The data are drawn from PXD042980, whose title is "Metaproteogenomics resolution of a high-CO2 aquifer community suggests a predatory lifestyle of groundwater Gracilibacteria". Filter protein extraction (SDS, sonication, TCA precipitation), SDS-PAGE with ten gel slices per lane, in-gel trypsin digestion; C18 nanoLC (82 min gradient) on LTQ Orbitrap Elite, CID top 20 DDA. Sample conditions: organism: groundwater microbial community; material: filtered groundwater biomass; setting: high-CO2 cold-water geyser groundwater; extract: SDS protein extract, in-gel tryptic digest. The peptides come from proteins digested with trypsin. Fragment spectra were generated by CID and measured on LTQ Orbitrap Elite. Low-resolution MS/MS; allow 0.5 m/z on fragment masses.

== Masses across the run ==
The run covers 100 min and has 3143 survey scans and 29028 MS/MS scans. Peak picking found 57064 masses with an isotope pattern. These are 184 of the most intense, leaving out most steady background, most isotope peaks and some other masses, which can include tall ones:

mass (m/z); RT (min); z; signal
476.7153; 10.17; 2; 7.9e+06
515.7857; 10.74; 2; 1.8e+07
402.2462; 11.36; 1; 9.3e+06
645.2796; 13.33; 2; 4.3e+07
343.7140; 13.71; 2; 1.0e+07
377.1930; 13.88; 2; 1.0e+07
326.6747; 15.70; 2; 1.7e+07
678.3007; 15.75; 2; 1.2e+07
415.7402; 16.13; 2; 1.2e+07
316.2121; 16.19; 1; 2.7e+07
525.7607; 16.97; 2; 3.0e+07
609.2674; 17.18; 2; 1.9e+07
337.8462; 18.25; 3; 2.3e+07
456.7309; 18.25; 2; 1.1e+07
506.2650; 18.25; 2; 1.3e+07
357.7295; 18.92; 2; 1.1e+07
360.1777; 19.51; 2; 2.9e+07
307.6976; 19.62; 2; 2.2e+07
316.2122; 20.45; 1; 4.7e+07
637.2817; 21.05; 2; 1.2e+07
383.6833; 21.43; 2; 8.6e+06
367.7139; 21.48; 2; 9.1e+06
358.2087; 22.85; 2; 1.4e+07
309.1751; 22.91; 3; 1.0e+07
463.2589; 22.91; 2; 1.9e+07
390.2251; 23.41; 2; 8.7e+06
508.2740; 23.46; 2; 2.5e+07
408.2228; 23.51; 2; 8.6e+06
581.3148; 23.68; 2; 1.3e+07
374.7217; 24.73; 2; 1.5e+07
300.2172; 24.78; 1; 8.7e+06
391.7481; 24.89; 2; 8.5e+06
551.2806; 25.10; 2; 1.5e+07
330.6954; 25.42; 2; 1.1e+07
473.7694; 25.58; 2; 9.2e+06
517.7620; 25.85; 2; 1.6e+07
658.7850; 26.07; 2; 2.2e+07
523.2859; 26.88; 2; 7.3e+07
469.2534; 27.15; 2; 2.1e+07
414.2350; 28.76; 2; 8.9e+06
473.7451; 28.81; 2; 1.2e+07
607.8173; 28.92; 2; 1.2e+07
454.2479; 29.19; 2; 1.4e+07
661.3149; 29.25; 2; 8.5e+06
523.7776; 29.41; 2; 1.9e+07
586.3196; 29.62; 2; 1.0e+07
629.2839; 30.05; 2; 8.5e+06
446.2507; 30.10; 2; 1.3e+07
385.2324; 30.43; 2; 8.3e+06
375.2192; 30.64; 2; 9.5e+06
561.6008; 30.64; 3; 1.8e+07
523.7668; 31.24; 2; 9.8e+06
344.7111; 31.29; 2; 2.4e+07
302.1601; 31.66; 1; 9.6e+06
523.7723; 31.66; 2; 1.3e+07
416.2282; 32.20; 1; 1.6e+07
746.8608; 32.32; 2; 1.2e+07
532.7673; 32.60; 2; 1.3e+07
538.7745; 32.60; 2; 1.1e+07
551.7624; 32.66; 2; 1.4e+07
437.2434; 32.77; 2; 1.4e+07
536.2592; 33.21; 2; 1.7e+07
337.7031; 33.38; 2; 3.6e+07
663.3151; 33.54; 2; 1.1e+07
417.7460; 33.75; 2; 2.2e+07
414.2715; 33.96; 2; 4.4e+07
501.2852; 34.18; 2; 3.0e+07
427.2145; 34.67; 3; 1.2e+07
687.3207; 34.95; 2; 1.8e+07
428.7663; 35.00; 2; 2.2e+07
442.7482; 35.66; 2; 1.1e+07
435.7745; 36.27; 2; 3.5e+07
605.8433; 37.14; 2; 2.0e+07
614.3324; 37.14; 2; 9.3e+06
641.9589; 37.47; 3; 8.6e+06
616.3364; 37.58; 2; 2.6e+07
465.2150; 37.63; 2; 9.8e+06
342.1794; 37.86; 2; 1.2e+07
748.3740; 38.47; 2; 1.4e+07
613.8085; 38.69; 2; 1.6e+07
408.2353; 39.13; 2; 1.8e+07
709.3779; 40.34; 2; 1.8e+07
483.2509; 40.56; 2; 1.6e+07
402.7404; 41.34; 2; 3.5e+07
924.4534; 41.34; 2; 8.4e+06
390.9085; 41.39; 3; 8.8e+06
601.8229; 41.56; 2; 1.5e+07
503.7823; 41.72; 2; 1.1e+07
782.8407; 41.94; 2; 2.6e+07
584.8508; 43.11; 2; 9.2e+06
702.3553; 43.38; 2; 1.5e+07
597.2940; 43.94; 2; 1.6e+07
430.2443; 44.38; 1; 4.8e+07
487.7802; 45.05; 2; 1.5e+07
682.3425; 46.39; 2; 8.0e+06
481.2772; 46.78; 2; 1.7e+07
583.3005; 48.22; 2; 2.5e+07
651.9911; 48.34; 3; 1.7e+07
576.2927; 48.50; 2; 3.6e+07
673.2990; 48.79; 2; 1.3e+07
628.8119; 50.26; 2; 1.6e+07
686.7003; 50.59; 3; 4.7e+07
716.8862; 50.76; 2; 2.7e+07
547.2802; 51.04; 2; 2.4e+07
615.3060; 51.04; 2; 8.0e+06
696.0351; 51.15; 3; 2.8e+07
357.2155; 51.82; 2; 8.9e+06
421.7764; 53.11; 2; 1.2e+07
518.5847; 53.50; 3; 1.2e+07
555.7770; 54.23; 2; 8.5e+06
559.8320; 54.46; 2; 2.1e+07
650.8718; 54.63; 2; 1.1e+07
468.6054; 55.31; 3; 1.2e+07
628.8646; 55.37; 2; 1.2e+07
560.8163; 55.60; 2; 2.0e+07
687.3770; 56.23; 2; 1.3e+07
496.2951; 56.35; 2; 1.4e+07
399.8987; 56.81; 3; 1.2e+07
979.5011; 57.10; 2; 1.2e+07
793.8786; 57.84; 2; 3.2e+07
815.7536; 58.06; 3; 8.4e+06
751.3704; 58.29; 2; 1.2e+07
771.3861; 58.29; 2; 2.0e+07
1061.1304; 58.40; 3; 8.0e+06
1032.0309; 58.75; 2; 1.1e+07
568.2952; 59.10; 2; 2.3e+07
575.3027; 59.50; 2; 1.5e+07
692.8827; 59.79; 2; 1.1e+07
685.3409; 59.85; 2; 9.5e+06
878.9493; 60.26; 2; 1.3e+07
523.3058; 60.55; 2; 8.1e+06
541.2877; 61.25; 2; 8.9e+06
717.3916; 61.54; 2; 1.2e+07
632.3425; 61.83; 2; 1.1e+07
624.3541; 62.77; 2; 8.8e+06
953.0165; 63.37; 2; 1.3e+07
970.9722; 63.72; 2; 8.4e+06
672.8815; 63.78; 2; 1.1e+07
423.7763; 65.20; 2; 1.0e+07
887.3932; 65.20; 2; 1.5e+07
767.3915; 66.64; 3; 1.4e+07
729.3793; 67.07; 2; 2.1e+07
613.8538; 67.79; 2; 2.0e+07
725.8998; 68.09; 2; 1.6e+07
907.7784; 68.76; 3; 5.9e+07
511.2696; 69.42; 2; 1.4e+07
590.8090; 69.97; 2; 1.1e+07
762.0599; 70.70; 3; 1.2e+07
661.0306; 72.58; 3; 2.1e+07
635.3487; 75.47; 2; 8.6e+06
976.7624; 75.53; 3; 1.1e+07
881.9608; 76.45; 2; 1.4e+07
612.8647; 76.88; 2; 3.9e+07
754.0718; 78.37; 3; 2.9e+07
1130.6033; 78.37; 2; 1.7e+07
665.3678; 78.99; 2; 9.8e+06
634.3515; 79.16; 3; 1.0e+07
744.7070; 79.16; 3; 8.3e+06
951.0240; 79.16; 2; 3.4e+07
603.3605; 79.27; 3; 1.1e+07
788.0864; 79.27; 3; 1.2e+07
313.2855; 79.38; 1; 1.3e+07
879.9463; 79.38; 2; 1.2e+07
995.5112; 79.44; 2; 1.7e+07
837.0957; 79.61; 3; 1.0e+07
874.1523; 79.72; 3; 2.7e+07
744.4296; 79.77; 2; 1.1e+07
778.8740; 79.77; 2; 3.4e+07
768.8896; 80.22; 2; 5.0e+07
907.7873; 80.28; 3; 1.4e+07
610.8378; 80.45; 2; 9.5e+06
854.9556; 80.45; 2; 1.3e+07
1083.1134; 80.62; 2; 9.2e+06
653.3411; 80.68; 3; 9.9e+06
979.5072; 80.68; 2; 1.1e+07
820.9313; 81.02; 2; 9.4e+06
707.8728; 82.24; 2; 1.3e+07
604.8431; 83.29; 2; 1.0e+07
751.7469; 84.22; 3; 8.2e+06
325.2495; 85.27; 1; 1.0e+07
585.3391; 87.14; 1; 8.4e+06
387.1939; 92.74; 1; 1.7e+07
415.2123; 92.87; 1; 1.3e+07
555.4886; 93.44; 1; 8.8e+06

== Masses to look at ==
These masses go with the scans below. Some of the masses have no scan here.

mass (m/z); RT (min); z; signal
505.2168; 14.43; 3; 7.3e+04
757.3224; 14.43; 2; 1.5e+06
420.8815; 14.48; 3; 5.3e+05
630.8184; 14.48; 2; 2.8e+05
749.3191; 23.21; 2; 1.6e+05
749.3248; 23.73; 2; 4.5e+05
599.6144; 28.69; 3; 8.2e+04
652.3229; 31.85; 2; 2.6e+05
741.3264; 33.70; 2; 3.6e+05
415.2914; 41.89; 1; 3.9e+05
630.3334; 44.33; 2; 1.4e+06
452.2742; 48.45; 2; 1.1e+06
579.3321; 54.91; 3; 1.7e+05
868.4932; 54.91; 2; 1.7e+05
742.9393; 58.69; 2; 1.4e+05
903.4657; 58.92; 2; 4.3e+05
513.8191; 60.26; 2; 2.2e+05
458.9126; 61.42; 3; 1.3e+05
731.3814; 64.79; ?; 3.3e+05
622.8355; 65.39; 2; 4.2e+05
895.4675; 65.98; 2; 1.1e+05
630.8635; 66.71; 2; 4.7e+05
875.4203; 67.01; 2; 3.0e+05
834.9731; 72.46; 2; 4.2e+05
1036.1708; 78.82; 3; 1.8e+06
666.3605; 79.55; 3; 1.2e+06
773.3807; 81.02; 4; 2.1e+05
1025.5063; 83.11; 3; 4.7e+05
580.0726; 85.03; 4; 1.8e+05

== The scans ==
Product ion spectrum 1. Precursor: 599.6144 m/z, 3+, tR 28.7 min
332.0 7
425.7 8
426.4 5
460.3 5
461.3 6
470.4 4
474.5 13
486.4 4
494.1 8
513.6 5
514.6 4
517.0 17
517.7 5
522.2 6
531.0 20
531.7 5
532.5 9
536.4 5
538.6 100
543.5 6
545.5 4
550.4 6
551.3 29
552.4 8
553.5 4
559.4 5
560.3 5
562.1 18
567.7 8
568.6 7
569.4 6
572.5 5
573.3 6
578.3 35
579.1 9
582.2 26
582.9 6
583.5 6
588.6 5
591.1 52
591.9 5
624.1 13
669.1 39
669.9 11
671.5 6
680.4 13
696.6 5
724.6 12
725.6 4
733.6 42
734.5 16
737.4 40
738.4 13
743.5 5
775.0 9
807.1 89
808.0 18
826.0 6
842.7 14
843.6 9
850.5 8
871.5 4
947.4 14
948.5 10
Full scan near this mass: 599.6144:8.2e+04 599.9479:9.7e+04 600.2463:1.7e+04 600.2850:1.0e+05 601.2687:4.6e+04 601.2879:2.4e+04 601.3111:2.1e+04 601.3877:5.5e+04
Proposed peptides:
#1 LAM[+15.9949]EGDKGELGEGSIM[+15.9949]K, probable
Ions assigned: 538.6 -> y15³⁺, 807.1 -> y15²⁺, 733.6 -> y14²⁺, 737.4 -> y7, 669.1 -> y13²⁺, 551.3 -> y5, 531.0 -> b10²⁺, 562.1 -> y16³⁺, 842.7 -> y16²⁺, 947.4 -> b9, 474.5 -> b9²⁺, 624.1 -> b12²⁺, 680.4 -> y6, 738.4 -> y7+i, 948.5 -> b9+i, 850.5 -> y8, 425.7 -> y8²⁺, 494.1 -> y4, 552.4 -> y5+i, 582.9 -> y11²⁺, 461.3 -> b4, 826.0 -> b16²⁺, 559.4 -> b11²⁺

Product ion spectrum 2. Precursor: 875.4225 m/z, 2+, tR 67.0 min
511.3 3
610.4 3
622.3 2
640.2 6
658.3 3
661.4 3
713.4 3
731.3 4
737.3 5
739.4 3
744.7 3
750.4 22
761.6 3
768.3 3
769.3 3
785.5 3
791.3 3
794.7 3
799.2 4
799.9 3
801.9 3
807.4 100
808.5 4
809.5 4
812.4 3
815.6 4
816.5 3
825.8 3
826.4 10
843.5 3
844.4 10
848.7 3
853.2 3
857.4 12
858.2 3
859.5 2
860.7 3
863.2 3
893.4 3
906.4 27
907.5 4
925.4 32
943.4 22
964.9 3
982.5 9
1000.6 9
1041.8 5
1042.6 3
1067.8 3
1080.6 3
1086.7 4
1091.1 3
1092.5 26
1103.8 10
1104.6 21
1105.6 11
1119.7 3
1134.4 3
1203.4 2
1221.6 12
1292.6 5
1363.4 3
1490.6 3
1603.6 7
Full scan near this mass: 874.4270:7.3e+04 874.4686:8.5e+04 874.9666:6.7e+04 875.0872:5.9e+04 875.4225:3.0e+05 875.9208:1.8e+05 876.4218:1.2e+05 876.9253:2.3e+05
Proposed peptides:
#1 GTIDAAEWVGPYDDLK, confident
Ions assigned: 807.4 -> y7, 925.4 -> b9-H2O, 906.4 -> y8, 1092.5 -> y9, 750.4 -> y6, 943.4 -> b9, 1221.6 -> y10, 826.4 -> b8-H2O, 844.4 -> b8, 982.5 -> b10-H2O, 1000.6 -> b10, 1603.6 -> b15, 640.2 -> b7-H2O, 1292.6 -> y11, 808.5 -> y7+i, 907.5 -> y8+i, 511.3 -> b6-H2O, 1490.6 -> b14, 658.3 -> b7

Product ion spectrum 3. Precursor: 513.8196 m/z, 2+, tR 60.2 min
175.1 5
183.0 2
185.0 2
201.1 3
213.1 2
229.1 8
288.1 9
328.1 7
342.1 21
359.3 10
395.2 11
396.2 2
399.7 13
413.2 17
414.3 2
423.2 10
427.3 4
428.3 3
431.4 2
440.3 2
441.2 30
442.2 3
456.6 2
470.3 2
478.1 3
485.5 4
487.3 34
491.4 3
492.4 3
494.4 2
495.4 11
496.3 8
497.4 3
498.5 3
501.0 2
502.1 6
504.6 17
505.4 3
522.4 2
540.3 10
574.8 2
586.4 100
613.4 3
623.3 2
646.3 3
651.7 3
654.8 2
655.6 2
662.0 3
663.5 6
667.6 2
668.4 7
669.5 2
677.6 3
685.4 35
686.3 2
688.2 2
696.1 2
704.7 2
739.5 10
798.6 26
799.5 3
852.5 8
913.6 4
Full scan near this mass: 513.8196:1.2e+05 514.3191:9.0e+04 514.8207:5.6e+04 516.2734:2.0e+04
Proposed peptides:
#1 LDLVVQALR, confident
Ions assigned: 586.4 -> y5, 685.4 -> y6, 487.3 -> y4, 441.2 -> b4, 798.6 -> y7, 342.1 -> b3, 504.6 -> prec-H2O²⁺, 413.2 -> a4, 399.7 -> y7²⁺, 540.3 -> b5, 423.2 -> b4-H2O, 359.3 -> y3, 739.5 -> b7, 288.1 -> y2, 229.1 -> b2, 852.5 -> b8, 175.1 -> y1, 913.6 -> y8, 201.1 -> a2, 799.5 -> y7+i, 442.2 -> b4+i, 470.3 -> y4-NH3, 686.3 -> y6+i, 522.4 -> b5-H2O

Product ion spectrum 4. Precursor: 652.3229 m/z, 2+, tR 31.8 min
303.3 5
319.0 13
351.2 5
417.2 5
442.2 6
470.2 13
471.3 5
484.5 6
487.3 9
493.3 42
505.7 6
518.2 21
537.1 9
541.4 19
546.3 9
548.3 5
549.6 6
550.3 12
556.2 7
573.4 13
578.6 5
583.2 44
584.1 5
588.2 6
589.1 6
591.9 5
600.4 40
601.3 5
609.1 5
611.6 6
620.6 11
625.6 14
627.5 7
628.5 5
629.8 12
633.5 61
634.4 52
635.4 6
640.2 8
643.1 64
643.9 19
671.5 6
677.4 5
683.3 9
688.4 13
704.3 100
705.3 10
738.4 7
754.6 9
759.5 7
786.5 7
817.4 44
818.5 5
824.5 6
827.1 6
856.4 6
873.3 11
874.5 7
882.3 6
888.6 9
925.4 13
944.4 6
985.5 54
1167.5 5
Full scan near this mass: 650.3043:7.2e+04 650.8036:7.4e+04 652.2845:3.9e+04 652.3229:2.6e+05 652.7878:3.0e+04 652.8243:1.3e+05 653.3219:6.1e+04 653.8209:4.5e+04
Proposed peptides:
#1 FGNPAIADTNQR, confident
Ions assigned: 704.3 -> y6, 643.1 -> prec-H2O²⁺, 633.5 -> y5, 985.5 -> y9, 817.4 -> y7, 493.3 -> y9²⁺, 600.4 -> b6, 518.2 -> y4, 541.4 -> y10-H2O²⁺, 470.2 -> b5-NH3, 319.0 -> b3, 550.3 -> y10²⁺, 705.3 -> y6+i, 487.3 -> b5, 888.6 -> y8, 786.5 -> b8, 671.5 -> b7, 818.5 -> y7+i, 417.2 -> y3, 471.3 -> b5-NH3+i, 303.3 -> y2, 601.3 -> b6+i

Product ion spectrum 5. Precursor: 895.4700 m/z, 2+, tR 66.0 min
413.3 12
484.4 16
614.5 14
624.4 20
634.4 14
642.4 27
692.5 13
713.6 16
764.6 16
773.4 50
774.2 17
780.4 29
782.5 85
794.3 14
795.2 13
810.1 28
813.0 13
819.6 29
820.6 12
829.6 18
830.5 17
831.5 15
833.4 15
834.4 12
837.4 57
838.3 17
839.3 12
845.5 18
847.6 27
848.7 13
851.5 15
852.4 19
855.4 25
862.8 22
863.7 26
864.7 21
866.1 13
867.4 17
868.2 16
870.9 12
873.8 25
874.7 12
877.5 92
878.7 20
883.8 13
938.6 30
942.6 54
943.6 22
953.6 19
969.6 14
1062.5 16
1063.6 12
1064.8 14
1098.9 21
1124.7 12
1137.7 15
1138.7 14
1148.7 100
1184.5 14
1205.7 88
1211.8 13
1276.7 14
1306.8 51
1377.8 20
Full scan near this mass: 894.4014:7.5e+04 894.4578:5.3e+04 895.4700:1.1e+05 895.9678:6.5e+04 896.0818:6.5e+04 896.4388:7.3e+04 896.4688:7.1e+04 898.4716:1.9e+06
Proposed peptides:
#1 IIWATGPLTGTMASTGGR, confident
Ions assigned: 1148.7 -> y12, 1205.7 -> y13, 782.5 -> y16²⁺, 837.4 -> y9, 1306.8 -> y14, 773.4 -> y16-H2O²⁺, 938.6 -> y10, 780.4 -> y8, 642.4 -> b6, 1377.8 -> y15, 624.4 -> b6-H2O, 953.6 -> b9, 838.3 -> y9+i, 484.4 -> b4, 614.5 -> a6, 413.3 -> b3

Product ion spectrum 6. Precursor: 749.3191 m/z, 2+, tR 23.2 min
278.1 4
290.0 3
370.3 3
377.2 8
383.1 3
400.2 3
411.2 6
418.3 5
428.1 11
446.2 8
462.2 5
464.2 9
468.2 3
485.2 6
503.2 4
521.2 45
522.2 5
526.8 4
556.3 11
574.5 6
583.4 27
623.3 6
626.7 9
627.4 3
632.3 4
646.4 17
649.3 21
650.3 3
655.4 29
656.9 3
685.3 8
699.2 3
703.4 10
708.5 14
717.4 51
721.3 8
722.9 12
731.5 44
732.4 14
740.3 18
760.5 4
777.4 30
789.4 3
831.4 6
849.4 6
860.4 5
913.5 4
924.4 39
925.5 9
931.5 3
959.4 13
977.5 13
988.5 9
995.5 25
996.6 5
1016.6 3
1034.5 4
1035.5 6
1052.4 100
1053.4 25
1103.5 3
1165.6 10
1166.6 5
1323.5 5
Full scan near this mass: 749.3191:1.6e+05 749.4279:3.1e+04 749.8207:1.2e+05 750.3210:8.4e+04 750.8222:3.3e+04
Proposed peptides:
#1 GMGSLGAM[+15.9949]QQGSSDR, probable
Ions assigned: 1052.4 -> y10, 521.2 -> y5, 924.4 -> y8, 777.4 -> y7, 655.4 -> y13²⁺, 583.4 -> y11²⁺, 1053.4 -> y10+i, 995.5 -> y9, 649.3 -> y6, 740.3 -> prec-H2O²⁺, 646.4 -> y13-H2O²⁺, 977.5 -> b10, 959.4 -> b10-H2O, 556.3 -> b7-H2O, 428.1 -> b5-H2O, 703.4 -> b8-H2O, 1165.6 -> y11, 464.2 -> y4, 925.5 -> y8+i, 626.7 -> y12²⁺, 377.2 -> y3, 446.2 -> b5, 721.3 -> b8, 831.4 -> b9-H2O, 485.2 -> b6-H2O, 849.4 -> b9, 1035.5 -> y10-NH3, 418.3 -> a5, 996.6 -> y9+i, 1323.5 -> b14, 522.2 -> y5+i, 1166.6 -> y11+i, 526.8 -> y10²⁺, 632.3 -> y6-NH3, 1016.6 -> b11-H2O, 1103.5 -> b12-H2O, 650.3 -> y6+i

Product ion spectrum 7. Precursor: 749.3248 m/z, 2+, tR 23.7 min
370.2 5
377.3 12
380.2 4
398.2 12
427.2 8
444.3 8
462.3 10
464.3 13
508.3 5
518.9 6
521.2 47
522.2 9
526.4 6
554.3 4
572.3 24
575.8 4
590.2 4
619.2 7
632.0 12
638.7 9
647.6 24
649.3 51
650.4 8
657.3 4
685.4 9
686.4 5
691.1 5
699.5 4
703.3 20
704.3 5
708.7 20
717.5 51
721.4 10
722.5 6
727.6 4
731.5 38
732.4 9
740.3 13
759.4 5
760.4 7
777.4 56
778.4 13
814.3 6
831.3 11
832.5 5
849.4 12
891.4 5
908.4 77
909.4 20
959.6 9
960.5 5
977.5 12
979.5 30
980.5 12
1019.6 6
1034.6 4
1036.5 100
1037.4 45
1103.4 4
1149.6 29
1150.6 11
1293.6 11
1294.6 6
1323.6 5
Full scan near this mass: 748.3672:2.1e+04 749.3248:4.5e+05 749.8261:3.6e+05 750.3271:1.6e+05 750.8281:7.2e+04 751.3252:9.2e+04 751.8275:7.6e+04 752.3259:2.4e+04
Same precursor as scan 6. A modification may sit on another residue here, which would move the fragments between the two sites. The peaks in common include that scan's b9, b10, b14, y3, y4, y5, y6 and y7.
Proposed peptides:
#1 GM[+15.9949]GSLGAMQQGSSDR, confident
Ions assigned: 1036.5 -> y10, 908.4 -> y8, 777.4 -> y7, 649.3 -> y6, 521.2 -> y5, 1037.4 -> y10+i, 979.5 -> y9, 1149.6 -> y11, 647.6 -> y13²⁺, 572.3 -> b7-H2O, 909.4 -> y8+i, 703.3 -> b8-H2O, 778.4 -> y7+i, 464.3 -> y4, 740.3 -> prec-H2O²⁺, 977.5 -> b10, 849.4 -> b9, 377.3 -> y3, 980.5 -> y9+i, 1150.6 -> y11+i, 1293.6 -> y13, 831.3 -> b9-H2O, 721.4 -> b8, 462.3 -> b5, 522.2 -> y5+i, 650.4 -> y6+i, 444.3 -> b5-H2O, 760.4 -> y7-NH3, 1294.6 -> y13+i, 518.9 -> y10²⁺, 722.5 -> b8+i, 759.4 -> y7-H2O, 891.4 -> y8-NH3, 704.3 -> b8-H2O+i, 1323.6 -> b14, 1103.4 -> b12-H2O, 590.2 -> b7, 1034.6 -> b11

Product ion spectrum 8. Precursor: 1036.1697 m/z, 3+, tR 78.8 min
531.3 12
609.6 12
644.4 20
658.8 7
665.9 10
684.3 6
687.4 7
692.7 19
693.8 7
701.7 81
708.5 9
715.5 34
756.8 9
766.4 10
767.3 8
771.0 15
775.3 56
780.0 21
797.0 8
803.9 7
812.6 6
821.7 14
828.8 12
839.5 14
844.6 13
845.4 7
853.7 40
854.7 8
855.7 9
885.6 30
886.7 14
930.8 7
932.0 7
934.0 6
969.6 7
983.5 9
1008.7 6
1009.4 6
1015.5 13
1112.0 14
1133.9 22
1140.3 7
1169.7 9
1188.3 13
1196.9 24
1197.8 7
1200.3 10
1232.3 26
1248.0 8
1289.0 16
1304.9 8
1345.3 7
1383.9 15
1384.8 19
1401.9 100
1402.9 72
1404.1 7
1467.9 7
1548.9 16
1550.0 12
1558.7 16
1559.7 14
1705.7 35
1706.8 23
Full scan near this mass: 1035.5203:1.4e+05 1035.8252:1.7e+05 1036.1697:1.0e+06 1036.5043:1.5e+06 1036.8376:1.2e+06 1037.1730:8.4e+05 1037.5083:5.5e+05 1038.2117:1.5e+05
Proposed peptides:
#1 VHGLSDVM[+15.9949]QGEM[+15.9949]LEFPGNTFGLALNLER, confident
Ions assigned: 1401.9 -> y13, 701.7 -> y13²⁺, 1402.9 -> y13+i, 775.3 -> y14²⁺, 853.7 -> b15²⁺, 1705.7 -> b15, 715.5 -> y6, 885.6 -> y8, 1232.3 -> b23²⁺, 1196.9 -> b22²⁺, 1706.8 -> b15+i, 1133.9 -> y10, 780.0 -> b14²⁺, 644.4 -> y5, 1384.8 -> y13-NH3, 1548.9 -> y14, 1558.7 -> b14, 1289.0 -> b24²⁺, 771.0 -> b14-H2O²⁺, 1383.9 -> y13-H2O, 1559.7 -> b14+i, 839.5 -> y15²⁺, 1112.0 -> b20²⁺, 886.7 -> y8+i, 844.6 -> b15-H2O²⁺, 1550.0 -> y14+i, 609.6 -> b6, 531.3 -> y4, 828.8 -> y7, 1200.3 -> y21²⁺, 855.7 -> b8, 708.5 -> b7, 983.5 -> b9, 1169.7 -> b11, 1304.9 -> y12, 1140.3 -> b21²⁺, 658.8 -> b12²⁺, 969.6 -> y17²⁺, 930.8 -> b17²⁺

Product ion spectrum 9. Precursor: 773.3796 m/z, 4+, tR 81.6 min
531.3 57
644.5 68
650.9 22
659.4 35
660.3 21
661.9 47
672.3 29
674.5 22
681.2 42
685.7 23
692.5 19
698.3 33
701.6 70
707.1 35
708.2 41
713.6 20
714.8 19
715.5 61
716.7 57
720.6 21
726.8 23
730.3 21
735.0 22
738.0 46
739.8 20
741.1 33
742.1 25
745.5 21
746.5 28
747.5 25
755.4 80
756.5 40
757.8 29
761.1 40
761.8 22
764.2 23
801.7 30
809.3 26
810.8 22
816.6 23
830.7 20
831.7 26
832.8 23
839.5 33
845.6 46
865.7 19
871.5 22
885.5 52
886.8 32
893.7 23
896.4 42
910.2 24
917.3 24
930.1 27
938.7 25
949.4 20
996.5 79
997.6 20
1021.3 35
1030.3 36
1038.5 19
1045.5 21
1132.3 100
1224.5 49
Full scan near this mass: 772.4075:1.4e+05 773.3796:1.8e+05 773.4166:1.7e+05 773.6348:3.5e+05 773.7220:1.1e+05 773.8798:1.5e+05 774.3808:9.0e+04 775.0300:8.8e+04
Compared with scan 8, this peptide measures about 16.00 Da lighter. The peaks in common include scan 8's y4, y5, y6, y8 and y13²⁺. Shifted by that mass, divided by the ion's charge: scan 8's b12²⁺ to 650.9, b15²⁺ to 845.6, b21²⁺ to 1132.3, b23²⁺ to 1224.5.
Proposed peptides:
#1 VHGLSDVMQGEM[+15.9949]LEFPGNTFGLALNLER, possible
#2 VHGLSDVM[+15.9949]QGEMLEFPGNTFGLALNLER, unlikely
Ions assigned, taking the likeliest candidate: 1132.3 -> b21²⁺, 701.6 -> y13²⁺, 644.5 -> y5, 715.5 -> y6, 531.3 -> y4, 885.5 -> y8, 1224.5 -> b23²⁺, 845.6 -> b15²⁺, 896.4 -> y16²⁺, 1030.3 -> b19²⁺, 839.5 -> y15²⁺ or b8, 650.9 -> b12²⁺

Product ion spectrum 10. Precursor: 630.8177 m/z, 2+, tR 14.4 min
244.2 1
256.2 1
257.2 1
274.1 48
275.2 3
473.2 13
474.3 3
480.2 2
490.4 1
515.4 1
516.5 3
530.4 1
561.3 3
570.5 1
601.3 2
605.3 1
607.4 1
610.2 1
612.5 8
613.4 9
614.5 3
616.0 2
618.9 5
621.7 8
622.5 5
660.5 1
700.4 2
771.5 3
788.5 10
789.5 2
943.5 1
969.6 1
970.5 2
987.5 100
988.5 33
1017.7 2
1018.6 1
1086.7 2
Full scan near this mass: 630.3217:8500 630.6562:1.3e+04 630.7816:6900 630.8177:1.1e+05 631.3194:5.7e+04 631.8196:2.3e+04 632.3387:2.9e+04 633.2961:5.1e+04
Proposed peptides:
#1 SRNDQVATDVR, confident
Ions assigned: 987.5 -> b9, 274.1 -> y2, 988.5 -> b9+i, 473.2 -> b4, 788.5 -> y7, 621.7 -> prec-H2O²⁺, 561.3 -> y5, 474.3 -> b4+i, 1017.7 -> y9, 970.5 -> b9-NH3, 789.5 -> y7+i, 601.3 -> b5, 1086.7 -> b10, 700.4 -> b6, 244.2 -> b2, 1018.6 -> y9+i

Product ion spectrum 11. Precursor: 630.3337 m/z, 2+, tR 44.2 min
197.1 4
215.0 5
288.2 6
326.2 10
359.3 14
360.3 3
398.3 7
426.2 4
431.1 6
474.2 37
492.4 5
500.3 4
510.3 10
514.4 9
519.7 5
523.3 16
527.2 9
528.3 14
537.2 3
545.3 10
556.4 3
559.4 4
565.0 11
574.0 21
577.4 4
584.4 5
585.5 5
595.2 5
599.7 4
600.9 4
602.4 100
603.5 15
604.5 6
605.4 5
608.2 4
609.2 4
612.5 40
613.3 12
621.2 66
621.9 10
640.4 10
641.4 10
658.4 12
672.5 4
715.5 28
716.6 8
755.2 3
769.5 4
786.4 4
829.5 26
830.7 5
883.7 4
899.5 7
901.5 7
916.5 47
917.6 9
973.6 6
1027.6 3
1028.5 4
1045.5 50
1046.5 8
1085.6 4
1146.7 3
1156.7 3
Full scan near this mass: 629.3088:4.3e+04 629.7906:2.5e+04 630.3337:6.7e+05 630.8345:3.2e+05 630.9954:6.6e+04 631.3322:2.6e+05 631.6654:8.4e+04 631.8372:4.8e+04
Proposed peptides:
#1 LTESNIQDALR, confident
Ions assigned: 602.4 -> y5, 621.2 -> prec-H2O²⁺, 1045.5 -> y9, 916.5 -> y8, 474.2 -> y4, 715.5 -> y6, 829.5 -> y7, 574.0 -> y10²⁺, 523.3 -> y9²⁺, 603.5 -> y5+i, 359.3 -> y3, 528.3 -> b5-NH3, 658.4 -> b6, 565.0 -> y10-H2O²⁺, 641.4 -> b6-NH3, 326.2 -> b3-H2O, 545.3 -> b5, 640.4 -> b6-H2O, 514.4 -> y9-H2O²⁺, 917.6 -> y8+i, 527.2 -> b5-H2O, 716.6 -> y6+i, 1046.5 -> y9+i, 901.5 -> b8, 899.5 -> y8-NH3, 288.2 -> y2, 431.1 -> b4, 830.7 -> y7+i, 584.4 -> y5-H2O, 769.5 -> b7-NH3, 786.4 -> b7, 197.1 -> b2-H2O, 1085.6 -> b10, 1028.5 -> y9-NH3, 1146.7 -> y10, 360.3 -> y3+i, 1027.6 -> y9-H2O

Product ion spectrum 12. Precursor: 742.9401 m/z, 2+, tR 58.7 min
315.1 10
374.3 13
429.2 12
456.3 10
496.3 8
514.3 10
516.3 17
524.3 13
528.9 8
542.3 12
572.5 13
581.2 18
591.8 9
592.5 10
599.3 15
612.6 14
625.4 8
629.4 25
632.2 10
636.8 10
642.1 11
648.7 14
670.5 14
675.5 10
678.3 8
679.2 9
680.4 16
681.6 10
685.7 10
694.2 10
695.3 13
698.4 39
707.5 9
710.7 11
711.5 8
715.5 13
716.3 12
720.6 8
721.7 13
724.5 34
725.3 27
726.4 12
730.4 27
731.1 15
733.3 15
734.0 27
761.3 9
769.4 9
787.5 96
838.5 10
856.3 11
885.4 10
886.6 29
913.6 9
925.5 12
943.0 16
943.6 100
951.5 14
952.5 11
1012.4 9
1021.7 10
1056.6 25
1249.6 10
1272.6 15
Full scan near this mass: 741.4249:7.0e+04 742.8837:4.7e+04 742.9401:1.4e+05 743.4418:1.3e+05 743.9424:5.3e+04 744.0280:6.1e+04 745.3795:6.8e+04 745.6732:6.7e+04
Proposed peptides:
#1 LVSEIGVGTIAAGVAK, confident
Ions assigned: 943.6 -> y11, 787.5 -> y9, 698.4 -> b7, 886.6 -> y10, 730.4 -> y8, 734.0 -> prec-H2O²⁺, 629.4 -> y7, 1056.6 -> y12, 581.2 -> b6-H2O, 516.3 -> y6, 680.4 -> b7-H2O, 1272.6 -> y14, 599.3 -> b6, 951.5 -> b10-H2O, 374.3 -> y4, 524.3 -> b5-H2O, 542.3 -> b5, 429.2 -> b4, 925.5 -> y11-H2O, 952.5 -> b10-H2O+i, 514.3 -> a5, 838.5 -> b9-H2O, 528.9 -> y12²⁺

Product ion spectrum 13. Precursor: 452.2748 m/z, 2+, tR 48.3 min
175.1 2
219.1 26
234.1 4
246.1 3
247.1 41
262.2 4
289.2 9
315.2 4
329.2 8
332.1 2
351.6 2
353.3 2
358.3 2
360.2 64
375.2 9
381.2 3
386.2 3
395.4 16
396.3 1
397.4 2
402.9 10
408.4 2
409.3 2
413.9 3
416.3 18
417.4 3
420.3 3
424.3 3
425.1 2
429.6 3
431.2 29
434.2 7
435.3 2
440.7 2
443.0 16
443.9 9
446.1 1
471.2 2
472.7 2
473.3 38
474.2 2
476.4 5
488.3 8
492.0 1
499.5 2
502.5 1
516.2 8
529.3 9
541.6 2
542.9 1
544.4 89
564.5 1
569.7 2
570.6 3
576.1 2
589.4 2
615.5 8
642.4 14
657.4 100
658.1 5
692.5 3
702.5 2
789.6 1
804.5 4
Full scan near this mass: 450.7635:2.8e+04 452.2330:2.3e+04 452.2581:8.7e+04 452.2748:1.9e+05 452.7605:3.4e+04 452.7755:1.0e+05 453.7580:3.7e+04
Proposed peptides:
#1 VFLAIANR, confident
Ions assigned: 657.4 -> y6, 544.4 -> y5, 360.2 -> y3 or b3, 247.1 -> b2, 473.3 -> y4, 431.2 -> b4, 219.1 -> a2, 402.9 -> y7²⁺, 289.2 -> y2, 615.5 -> b6, 804.5 -> y7, 474.2 -> y4+i

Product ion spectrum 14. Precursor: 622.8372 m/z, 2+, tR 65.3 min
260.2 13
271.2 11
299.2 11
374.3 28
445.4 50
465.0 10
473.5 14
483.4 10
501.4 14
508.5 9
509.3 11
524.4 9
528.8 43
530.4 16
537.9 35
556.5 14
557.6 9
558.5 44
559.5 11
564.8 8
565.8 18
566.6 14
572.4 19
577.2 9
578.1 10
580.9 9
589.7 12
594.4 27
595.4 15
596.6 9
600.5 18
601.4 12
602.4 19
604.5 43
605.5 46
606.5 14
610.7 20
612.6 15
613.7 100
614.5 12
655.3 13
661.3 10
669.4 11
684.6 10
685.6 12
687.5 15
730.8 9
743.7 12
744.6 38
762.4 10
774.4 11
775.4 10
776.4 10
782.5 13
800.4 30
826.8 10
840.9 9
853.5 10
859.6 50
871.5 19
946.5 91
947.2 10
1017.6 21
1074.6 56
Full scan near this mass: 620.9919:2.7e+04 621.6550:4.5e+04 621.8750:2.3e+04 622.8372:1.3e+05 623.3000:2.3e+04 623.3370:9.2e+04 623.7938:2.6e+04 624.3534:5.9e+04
Proposed peptides:
#1 GLGASDWIANLK, confident
Ions assigned: 613.7 -> prec-H2O²⁺, 946.5 -> y8, 1074.6 -> y10, 445.4 -> y4, 859.6 -> y7, 558.5 -> y5, 744.6 -> y6, 537.9 -> y10²⁺, 800.4 -> b8, 374.3 -> y3, 594.4 -> y11²⁺, 1017.6 -> y9, 871.5 -> b9, 687.5 -> b7, 260.2 -> y2, 782.5 -> b8-H2O, 509.3 -> y9²⁺, 299.2 -> b4, 559.5 -> y5+i, 669.4 -> b7-H2O, 483.4 -> b6-H2O, 853.5 -> b9-H2O

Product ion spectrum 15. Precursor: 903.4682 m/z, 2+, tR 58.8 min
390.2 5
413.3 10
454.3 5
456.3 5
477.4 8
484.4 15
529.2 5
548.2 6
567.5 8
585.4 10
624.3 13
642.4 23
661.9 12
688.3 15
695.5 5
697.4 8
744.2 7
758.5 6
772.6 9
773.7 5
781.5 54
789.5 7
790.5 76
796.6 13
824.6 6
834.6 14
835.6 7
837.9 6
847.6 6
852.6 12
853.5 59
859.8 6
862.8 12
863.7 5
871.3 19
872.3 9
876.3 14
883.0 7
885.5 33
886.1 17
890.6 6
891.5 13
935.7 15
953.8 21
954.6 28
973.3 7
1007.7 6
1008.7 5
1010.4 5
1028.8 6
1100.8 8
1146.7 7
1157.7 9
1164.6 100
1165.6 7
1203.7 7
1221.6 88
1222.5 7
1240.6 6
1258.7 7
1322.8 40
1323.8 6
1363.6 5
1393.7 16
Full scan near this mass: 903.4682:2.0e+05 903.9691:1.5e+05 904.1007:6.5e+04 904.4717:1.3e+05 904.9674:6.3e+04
Compared with scan 5, this peptide measures about 16.00 Da heavier. The peaks in common include that scan's b3, b4, b6 and b9. Shifted by that mass: that scan's y8 to 796.6, y9 to 853.5, y10 to 954.6, y12 to 1164.6, y13 to 1221.6.
Proposed peptides:
#1 IIWATGPLTGTM[+15.9949]ASTGGR, confident
Ions assigned: 1164.6 -> y12, 1221.6 -> y13, 790.5 -> y16²⁺, 853.5 -> y9, 781.5 -> y16-H2O²⁺, 1322.8 -> y14, 954.6 -> y10, 642.4 -> b6, 953.8 -> b9, 1393.7 -> y15, 484.4 -> b4, 935.7 -> b9-H2O, 834.6 -> b8-H2O, 796.6 -> y8, 624.3 -> b6-H2O, 852.6 -> b8, 661.9 -> y14²⁺, 413.3 -> b3, 585.4 -> b5, 697.4 -> y15²⁺, 567.5 -> b5-H2O, 477.4 -> y5, 1165.6 -> y12+i, 1146.7 -> y12-H2O, 1203.7 -> y13-H2O, 1222.5 -> y13+i, 1258.7 -> b12, 835.6 -> b8-H2O+i, 1323.8 -> y14+i, 548.2 -> y6, 824.6 -> a8, 695.5 -> y7, 456.3 -> a4, 390.2 -> y4

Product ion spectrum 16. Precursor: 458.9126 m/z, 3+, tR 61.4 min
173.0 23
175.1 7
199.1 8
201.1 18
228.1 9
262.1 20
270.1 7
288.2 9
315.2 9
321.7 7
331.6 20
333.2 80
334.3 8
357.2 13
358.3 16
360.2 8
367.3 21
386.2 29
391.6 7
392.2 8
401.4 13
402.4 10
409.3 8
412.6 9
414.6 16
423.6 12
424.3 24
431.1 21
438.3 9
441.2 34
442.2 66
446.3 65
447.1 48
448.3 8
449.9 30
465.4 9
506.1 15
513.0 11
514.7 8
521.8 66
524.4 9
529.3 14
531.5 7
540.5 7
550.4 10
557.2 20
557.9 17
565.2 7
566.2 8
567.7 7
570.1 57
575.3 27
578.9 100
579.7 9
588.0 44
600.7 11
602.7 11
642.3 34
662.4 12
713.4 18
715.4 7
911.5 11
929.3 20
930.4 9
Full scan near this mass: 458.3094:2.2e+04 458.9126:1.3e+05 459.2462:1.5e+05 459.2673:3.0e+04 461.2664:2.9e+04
Proposed peptides:
#1 ALQESLASELASR, confident
Ions assigned: 333.2 -> y3, 521.8 -> b10²⁺, 442.2 -> b4, 446.3 -> y4, 642.3 -> b6, 575.3 -> y5, 367.3 -> y7²⁺, 262.1 -> y2, 331.6 -> y6²⁺, 713.4 -> b7, 529.3 -> b5, 357.2 -> b7²⁺, 423.6 -> y8²⁺, 662.4 -> y6, 513.0 -> b10-H2O²⁺, 288.2 -> y5²⁺, 465.4 -> b9²⁺, 315.2 -> y3-H2O, 715.4 -> y7-H2O, 175.1 -> y1, 321.7 -> b6²⁺

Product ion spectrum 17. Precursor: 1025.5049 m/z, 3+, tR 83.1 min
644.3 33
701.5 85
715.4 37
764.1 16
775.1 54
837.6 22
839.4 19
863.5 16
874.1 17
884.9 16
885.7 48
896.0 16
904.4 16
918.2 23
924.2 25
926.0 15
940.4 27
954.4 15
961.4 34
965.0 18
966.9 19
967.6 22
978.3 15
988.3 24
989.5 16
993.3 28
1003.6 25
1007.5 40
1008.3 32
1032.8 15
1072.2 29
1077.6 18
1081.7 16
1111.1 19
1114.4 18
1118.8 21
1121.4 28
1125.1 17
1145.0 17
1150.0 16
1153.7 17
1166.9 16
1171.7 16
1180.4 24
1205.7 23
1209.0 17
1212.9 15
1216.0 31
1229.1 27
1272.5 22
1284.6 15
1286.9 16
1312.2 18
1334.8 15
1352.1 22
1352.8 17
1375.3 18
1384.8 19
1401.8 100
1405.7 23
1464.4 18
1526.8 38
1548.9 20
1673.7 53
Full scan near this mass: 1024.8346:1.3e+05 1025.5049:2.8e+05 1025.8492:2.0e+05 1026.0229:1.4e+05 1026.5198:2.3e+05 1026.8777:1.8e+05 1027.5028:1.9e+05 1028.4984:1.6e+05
Against scan 8, the neutral mass is about 31.99 Da lighter. Shared peaks include scan 8's y5, y6, y8, y13, y13²⁺, y14 and y14²⁺. Moved by the same mass, divided by the ion's charge: scan 8's b14 to 1526.8, b14²⁺ to 764.1, b15 to 1673.7, b15²⁺ to 837.6, b23²⁺ to 1216.0.
Proposed peptides:
#1 VHGLSDVMQGEMLEFPGNTFGLALNLER, probable
Ions assigned: 1401.8 -> y13, 701.5 -> y13²⁺, 775.1 -> y14²⁺, 1673.7 -> b15, 885.7 -> y8, 1007.5 -> b10-NH3, 1526.8 -> b14, 715.4 -> y6, 961.4 -> y17²⁺, 644.3 -> y5, 1008.3 -> b10-NH3+i, 1216.0 -> b23²⁺, 837.6 -> b15²⁺, 1272.5 -> b24²⁺, 967.6 -> b9, 1118.8 -> y20²⁺, 1548.9 -> y14, 839.4 -> b8 or y15²⁺, 1384.8 -> y13-NH3, 1153.7 -> b11, 764.1 -> b14²⁺, 1171.7 -> b22-H2O²⁺, 896.0 -> y16²⁺, 1032.8 -> y9, 1334.8 -> y24²⁺, 1284.6 -> b12

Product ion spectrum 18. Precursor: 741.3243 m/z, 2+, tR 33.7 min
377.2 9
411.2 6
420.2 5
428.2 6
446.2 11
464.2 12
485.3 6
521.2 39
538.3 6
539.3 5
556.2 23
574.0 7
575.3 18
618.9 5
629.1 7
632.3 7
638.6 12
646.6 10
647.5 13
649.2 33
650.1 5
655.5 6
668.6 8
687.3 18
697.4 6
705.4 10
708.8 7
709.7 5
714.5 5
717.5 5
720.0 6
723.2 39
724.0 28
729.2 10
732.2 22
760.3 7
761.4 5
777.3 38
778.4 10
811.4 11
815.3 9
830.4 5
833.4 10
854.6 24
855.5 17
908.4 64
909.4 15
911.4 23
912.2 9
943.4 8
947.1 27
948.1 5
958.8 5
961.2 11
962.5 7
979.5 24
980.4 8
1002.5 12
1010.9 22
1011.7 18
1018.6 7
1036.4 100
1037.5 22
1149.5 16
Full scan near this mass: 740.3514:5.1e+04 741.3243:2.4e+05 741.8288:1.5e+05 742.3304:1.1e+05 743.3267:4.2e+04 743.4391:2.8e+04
Compared with scan 6, this peptide measures about 15.99 Da lighter. The peaks in common include that scan's b5, y3, y4, y5, y6 and y7. Moved by the same mass: that scan's b8 to 705.4, b9 to 833.4, y8 to 908.4, y9 to 979.5, y10 to 1036.4.
Proposed peptides:
#1 GMGSLGAMQQGSSDR, confident
Ions assigned: 1036.4 -> y10, 908.4 -> y8, 521.2 -> y5, 777.3 -> y7, 649.2 -> y6, 979.5 -> y9, 556.2 -> b7-H2O, 732.2 -> prec-H2O²⁺, 1037.5 -> y10+i, 687.3 -> b8-H2O, 575.3 -> y11²⁺, 1149.5 -> y11, 909.4 -> y8+i, 647.5 -> y13²⁺, 464.2 -> y4, 446.2 -> b5, 705.4 -> b8, 778.4 -> y7+i, 833.4 -> b9, 815.3 -> b9-H2O, 377.2 -> y3, 943.4 -> b10-H2O, 980.4 -> y9+i, 760.3 -> y7-NH3, 632.3 -> y6-NH3, 428.2 -> b5-H2O, 485.3 -> b6-H2O, 618.9 -> y12²⁺, 650.1 -> y6+i

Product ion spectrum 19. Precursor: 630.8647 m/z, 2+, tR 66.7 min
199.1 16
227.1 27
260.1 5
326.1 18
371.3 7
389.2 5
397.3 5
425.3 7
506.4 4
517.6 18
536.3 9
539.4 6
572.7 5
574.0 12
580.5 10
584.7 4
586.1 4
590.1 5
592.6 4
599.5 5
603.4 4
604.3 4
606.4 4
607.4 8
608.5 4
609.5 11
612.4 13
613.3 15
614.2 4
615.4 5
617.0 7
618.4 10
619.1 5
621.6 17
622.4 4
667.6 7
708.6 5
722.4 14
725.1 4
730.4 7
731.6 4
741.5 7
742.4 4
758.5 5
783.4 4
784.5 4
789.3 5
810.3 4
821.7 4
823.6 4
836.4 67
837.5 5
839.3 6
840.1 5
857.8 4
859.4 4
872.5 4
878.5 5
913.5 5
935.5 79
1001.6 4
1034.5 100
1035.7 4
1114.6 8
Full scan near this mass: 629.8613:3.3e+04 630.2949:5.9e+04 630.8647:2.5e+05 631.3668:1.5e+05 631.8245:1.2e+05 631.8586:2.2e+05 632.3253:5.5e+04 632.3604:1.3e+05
Proposed peptides:
#1 LLVVNDAFELK, confident
Ions assigned: 1034.5 -> y9, 935.5 -> y8, 836.4 -> y7, 227.1 -> b2, 517.6 -> y9²⁺, 326.1 -> b3, 199.1 -> a2, 722.4 -> y6, 536.3 -> y4, 607.4 -> y5, 1114.6 -> b10, 425.3 -> b4, 371.3 -> y3-H2O, 539.4 -> b5, 389.2 -> y3, 837.5 -> y7+i, 260.1 -> y2, 397.3 -> a4, 608.5 -> y5+i, 1035.7 -> y9+i, 872.5 -> b8, 1001.6 -> b9

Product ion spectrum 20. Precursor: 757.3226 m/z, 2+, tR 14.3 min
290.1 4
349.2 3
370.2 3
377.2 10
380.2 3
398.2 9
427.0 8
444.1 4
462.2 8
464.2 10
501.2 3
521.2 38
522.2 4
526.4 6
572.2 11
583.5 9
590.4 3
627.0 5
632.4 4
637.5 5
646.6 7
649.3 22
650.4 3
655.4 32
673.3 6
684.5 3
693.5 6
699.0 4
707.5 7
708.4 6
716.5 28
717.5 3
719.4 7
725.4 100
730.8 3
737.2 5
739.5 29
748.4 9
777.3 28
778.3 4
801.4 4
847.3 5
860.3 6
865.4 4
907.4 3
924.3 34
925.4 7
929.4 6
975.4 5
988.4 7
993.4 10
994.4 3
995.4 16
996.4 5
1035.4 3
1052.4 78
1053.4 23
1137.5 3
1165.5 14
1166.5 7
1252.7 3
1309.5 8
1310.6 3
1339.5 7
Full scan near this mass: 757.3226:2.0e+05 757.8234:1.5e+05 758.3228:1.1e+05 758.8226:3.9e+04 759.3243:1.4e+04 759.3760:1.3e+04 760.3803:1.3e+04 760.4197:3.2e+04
Relative to scan 7, the neutral mass is about 16.00 Da heavier. Recurring here: scan 7's b5, y3, y4, y5, y6 and y7. Moved by the same mass: that scan's b8 to 737.2, b9 to 865.4, b10 to 993.4, b14 to 1339.5, y8 to 924.3.
Proposed peptides:
#1 GM[+15.9949]GSLGAM[+15.9949]QQGSSDR, confident
Ions assigned: 1052.4 -> y10, 521.2 -> y5, 924.3 -> y8, 655.4 -> y13²⁺, 777.3 -> y7, 1053.4 -> y10+i, 649.3 -> y6, 995.4 -> y9, 1165.5 -> y11, 572.2 -> b7-H2O, 377.2 -> y3, 993.4 -> b10, 464.2 -> y4, 583.5 -> y11²⁺, 748.4 -> prec-H2O²⁺, 462.2 -> b5, 1309.5 -> y13, 925.4 -> y8+i, 1166.5 -> y11+i, 719.4 -> b8-H2O, 1339.5 -> b14, 847.3 -> b9-H2O, 975.4 -> b10-H2O, 996.4 -> y9+i, 737.2 -> b8, 444.1 -> b5-H2O, 522.2 -> y5+i, 778.3 -> y7+i, 865.4 -> b9, 290.1 -> y2, 1137.5 -> b12, 1035.4 -> y10-NH3, 501.2 -> b6-H2O, 1310.6 -> y13+i, 349.2 -> b4, 650.4 -> y6+i, 994.4 -> b10+i

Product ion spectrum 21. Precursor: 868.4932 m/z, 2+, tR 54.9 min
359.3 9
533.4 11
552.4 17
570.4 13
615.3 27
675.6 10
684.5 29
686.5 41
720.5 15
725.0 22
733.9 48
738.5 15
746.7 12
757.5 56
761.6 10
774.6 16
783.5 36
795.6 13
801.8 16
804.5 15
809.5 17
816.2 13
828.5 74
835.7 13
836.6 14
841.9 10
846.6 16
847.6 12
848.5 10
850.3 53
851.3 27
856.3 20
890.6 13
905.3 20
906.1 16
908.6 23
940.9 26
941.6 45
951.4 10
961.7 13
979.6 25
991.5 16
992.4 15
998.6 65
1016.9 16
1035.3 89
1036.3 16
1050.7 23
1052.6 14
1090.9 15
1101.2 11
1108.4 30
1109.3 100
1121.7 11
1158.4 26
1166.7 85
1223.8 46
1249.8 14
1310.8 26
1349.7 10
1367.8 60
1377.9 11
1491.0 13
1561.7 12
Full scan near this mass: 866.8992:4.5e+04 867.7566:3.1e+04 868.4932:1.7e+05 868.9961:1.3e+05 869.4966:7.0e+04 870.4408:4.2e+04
Proposed peptides:
#1 VAVVGSGPAGLAAAQQLAR, confident
Ions assigned: 1166.7 -> y12, 828.5 -> y8, 998.6 -> y10, 1367.8 -> y15, 757.5 -> y7, 733.9 -> y16²⁺, 1223.8 -> y13, 941.6 -> y9, 686.5 -> y6, 783.5 -> y17²⁺, 684.5 -> y15²⁺, 615.3 -> y5, 1310.8 -> y14, 979.6 -> b12, 908.6 -> b11, 1050.7 -> b13, 552.4 -> b7-H2O, 720.5 -> b9-H2O, 738.5 -> b9, 1052.6 -> y11-NH3, 1249.8 -> b15, 795.6 -> b10, 890.6 -> b11-H2O, 961.7 -> b12-H2O, 570.4 -> b7, 1491.0 -> b17, 1377.9 -> b16, 1121.7 -> b14, 359.3 -> y3

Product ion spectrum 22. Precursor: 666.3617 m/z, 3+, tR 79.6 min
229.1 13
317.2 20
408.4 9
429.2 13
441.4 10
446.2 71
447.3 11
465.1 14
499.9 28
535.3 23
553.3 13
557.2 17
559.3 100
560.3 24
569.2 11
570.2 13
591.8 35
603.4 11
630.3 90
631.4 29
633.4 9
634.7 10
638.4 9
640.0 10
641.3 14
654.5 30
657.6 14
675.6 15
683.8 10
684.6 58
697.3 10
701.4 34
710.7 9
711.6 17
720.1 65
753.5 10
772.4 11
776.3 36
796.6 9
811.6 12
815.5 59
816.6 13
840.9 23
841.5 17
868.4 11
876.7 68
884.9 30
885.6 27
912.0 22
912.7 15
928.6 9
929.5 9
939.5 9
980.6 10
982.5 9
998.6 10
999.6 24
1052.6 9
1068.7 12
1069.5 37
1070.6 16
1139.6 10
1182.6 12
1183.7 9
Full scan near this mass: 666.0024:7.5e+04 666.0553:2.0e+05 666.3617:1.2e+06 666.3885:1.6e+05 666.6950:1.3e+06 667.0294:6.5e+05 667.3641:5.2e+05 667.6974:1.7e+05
Proposed peptides:
#1 DIAEQTNLLALNAAIEAAR, likely
#2 EIADQTNLLALNAAIEAAR, unlikely
Ions assigned, taking the likeliest candidate: 559.3 -> y5, 630.3 -> y6, 446.2 -> y4, 876.7 -> b17²⁺, 720.1 -> b14²⁺, 815.5 -> y8, 684.6 -> b13²⁺, 1069.5 -> b10, 776.3 -> b15²⁺, 591.8 -> b11²⁺, 701.4 -> y7, 631.4 -> y6+i, 499.9 -> b9²⁺, 560.3 -> y5+i, 999.6 -> y10, 535.3 -> b10²⁺, 912.0 -> b18²⁺, 317.2 -> y3, 557.2 -> b5, 1070.6 -> b10+i, 675.6 -> b13-H2O²⁺, 641.3 -> b6-NH3, 429.2 -> b4, 816.6 -> y8+i, 1182.6 -> b11, 772.4 -> b7, 447.3 -> y4+i, 868.4 -> b8-NH3, 640.0 -> b12-H2O²⁺, 998.6 -> b9, 982.5 -> y10-NH3, 1183.7 -> b11+i, 928.6 -> y9, 408.4 -> y8²⁺

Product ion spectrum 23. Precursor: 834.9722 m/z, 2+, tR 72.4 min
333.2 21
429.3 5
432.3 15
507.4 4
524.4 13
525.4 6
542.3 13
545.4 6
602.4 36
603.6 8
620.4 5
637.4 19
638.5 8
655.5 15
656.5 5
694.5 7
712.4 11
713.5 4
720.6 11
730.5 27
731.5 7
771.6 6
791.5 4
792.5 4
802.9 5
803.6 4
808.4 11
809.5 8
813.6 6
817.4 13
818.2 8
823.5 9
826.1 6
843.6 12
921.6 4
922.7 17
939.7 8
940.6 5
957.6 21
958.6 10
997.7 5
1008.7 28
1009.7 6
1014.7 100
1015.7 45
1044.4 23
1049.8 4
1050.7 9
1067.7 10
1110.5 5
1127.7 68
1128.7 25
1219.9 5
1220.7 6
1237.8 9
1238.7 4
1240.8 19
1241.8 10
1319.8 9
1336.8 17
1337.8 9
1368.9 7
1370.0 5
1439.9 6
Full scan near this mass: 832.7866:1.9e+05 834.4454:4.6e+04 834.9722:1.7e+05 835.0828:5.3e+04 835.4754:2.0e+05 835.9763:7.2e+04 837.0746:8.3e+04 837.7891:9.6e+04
Proposed peptides:
#1 TQAGAILGNLQGLVSAR, confident
Ions assigned: 1014.7 -> y10, 1127.7 -> y11, 1015.7 -> y10+i, 602.4 -> y6, 730.5 -> y7, 1128.7 -> y11+i, 957.6 -> y9, 333.2 -> y3, 637.4 -> b7-H2O, 1240.8 -> y12, 1336.8 -> b14, 432.3 -> y4, 655.5 -> b7, 542.3 -> b6, 524.4 -> b6-H2O, 843.6 -> y8, 720.6 -> y15²⁺, 808.4 -> b9-H2O, 1241.8 -> y12+i, 1067.7 -> b11, 958.6 -> y9+i, 1337.8 -> b14+i, 1319.8 -> b14-NH3, 1237.8 -> b13, 1050.7 -> b11-NH3, 939.7 -> b10, 603.6 -> y6+i, 1368.9 -> y14, 694.5 -> b8-H2O, 731.5 -> y7+i, 1439.9 -> y15, 1220.7 -> b13-NH3, 826.1 -> prec-H2O²⁺, 545.4 -> y5, 1219.9 -> b13-H2O, 429.3 -> b5, 997.7 -> y10-NH3, 1370.0 -> y14+i, 921.6 -> b10-H2O, 1238.7 -> b13+i

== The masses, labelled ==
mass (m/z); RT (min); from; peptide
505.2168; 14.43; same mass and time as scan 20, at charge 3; GM[+15.9949]GSLGAM[+15.9949]QQGSSDR
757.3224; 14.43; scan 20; GM[+15.9949]GSLGAM[+15.9949]QQGSSDR
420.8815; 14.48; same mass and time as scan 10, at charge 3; SRNDQVATDVR
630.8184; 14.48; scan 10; SRNDQVATDVR
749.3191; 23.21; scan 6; GMGSLGAM[+15.9949]QQGSSDR
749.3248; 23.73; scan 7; GM[+15.9949]GSLGAMQQGSSDR
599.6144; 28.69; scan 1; LAM[+15.9949]EGDKGELGEGSIM[+15.9949]K
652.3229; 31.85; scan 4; FGNPAIADTNQR
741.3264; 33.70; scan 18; GMGSLGAMQQGSSDR
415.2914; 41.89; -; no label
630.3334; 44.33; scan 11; LTESNIQDALR
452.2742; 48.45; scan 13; VFLAIANR
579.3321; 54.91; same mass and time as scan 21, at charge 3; VAVVGSGPAGLAAAQQLAR
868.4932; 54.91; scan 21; VAVVGSGPAGLAAAQQLAR
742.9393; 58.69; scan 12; LVSEIGVGTIAAGVAK
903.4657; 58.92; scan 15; IIWATGPLTGTM[+15.9949]ASTGGR
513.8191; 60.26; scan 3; LDLVVQALR
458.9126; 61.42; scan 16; ALQESLASELASR
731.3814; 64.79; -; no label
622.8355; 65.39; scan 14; GLGASDWIANLK
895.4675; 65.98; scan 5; IIWATGPLTGTMASTGGR
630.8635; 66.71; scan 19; LLVVNDAFELK
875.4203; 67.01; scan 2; GTIDAAEWVGPYDDLK
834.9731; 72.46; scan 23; TQAGAILGNLQGLVSAR
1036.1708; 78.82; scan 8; VHGLSDVM[+15.9949]QGEM[+15.9949]LEFPGNTFGLALNLER
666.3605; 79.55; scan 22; DIAEQTNLLALNAAIEAAR (uncertain)
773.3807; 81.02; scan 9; VHGLSDVMQGEM[+15.9949]LEFPGNTFGLALNLER (site uncertain)
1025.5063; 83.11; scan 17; VHGLSDVMQGEMLEFPGNTFGLALNLER
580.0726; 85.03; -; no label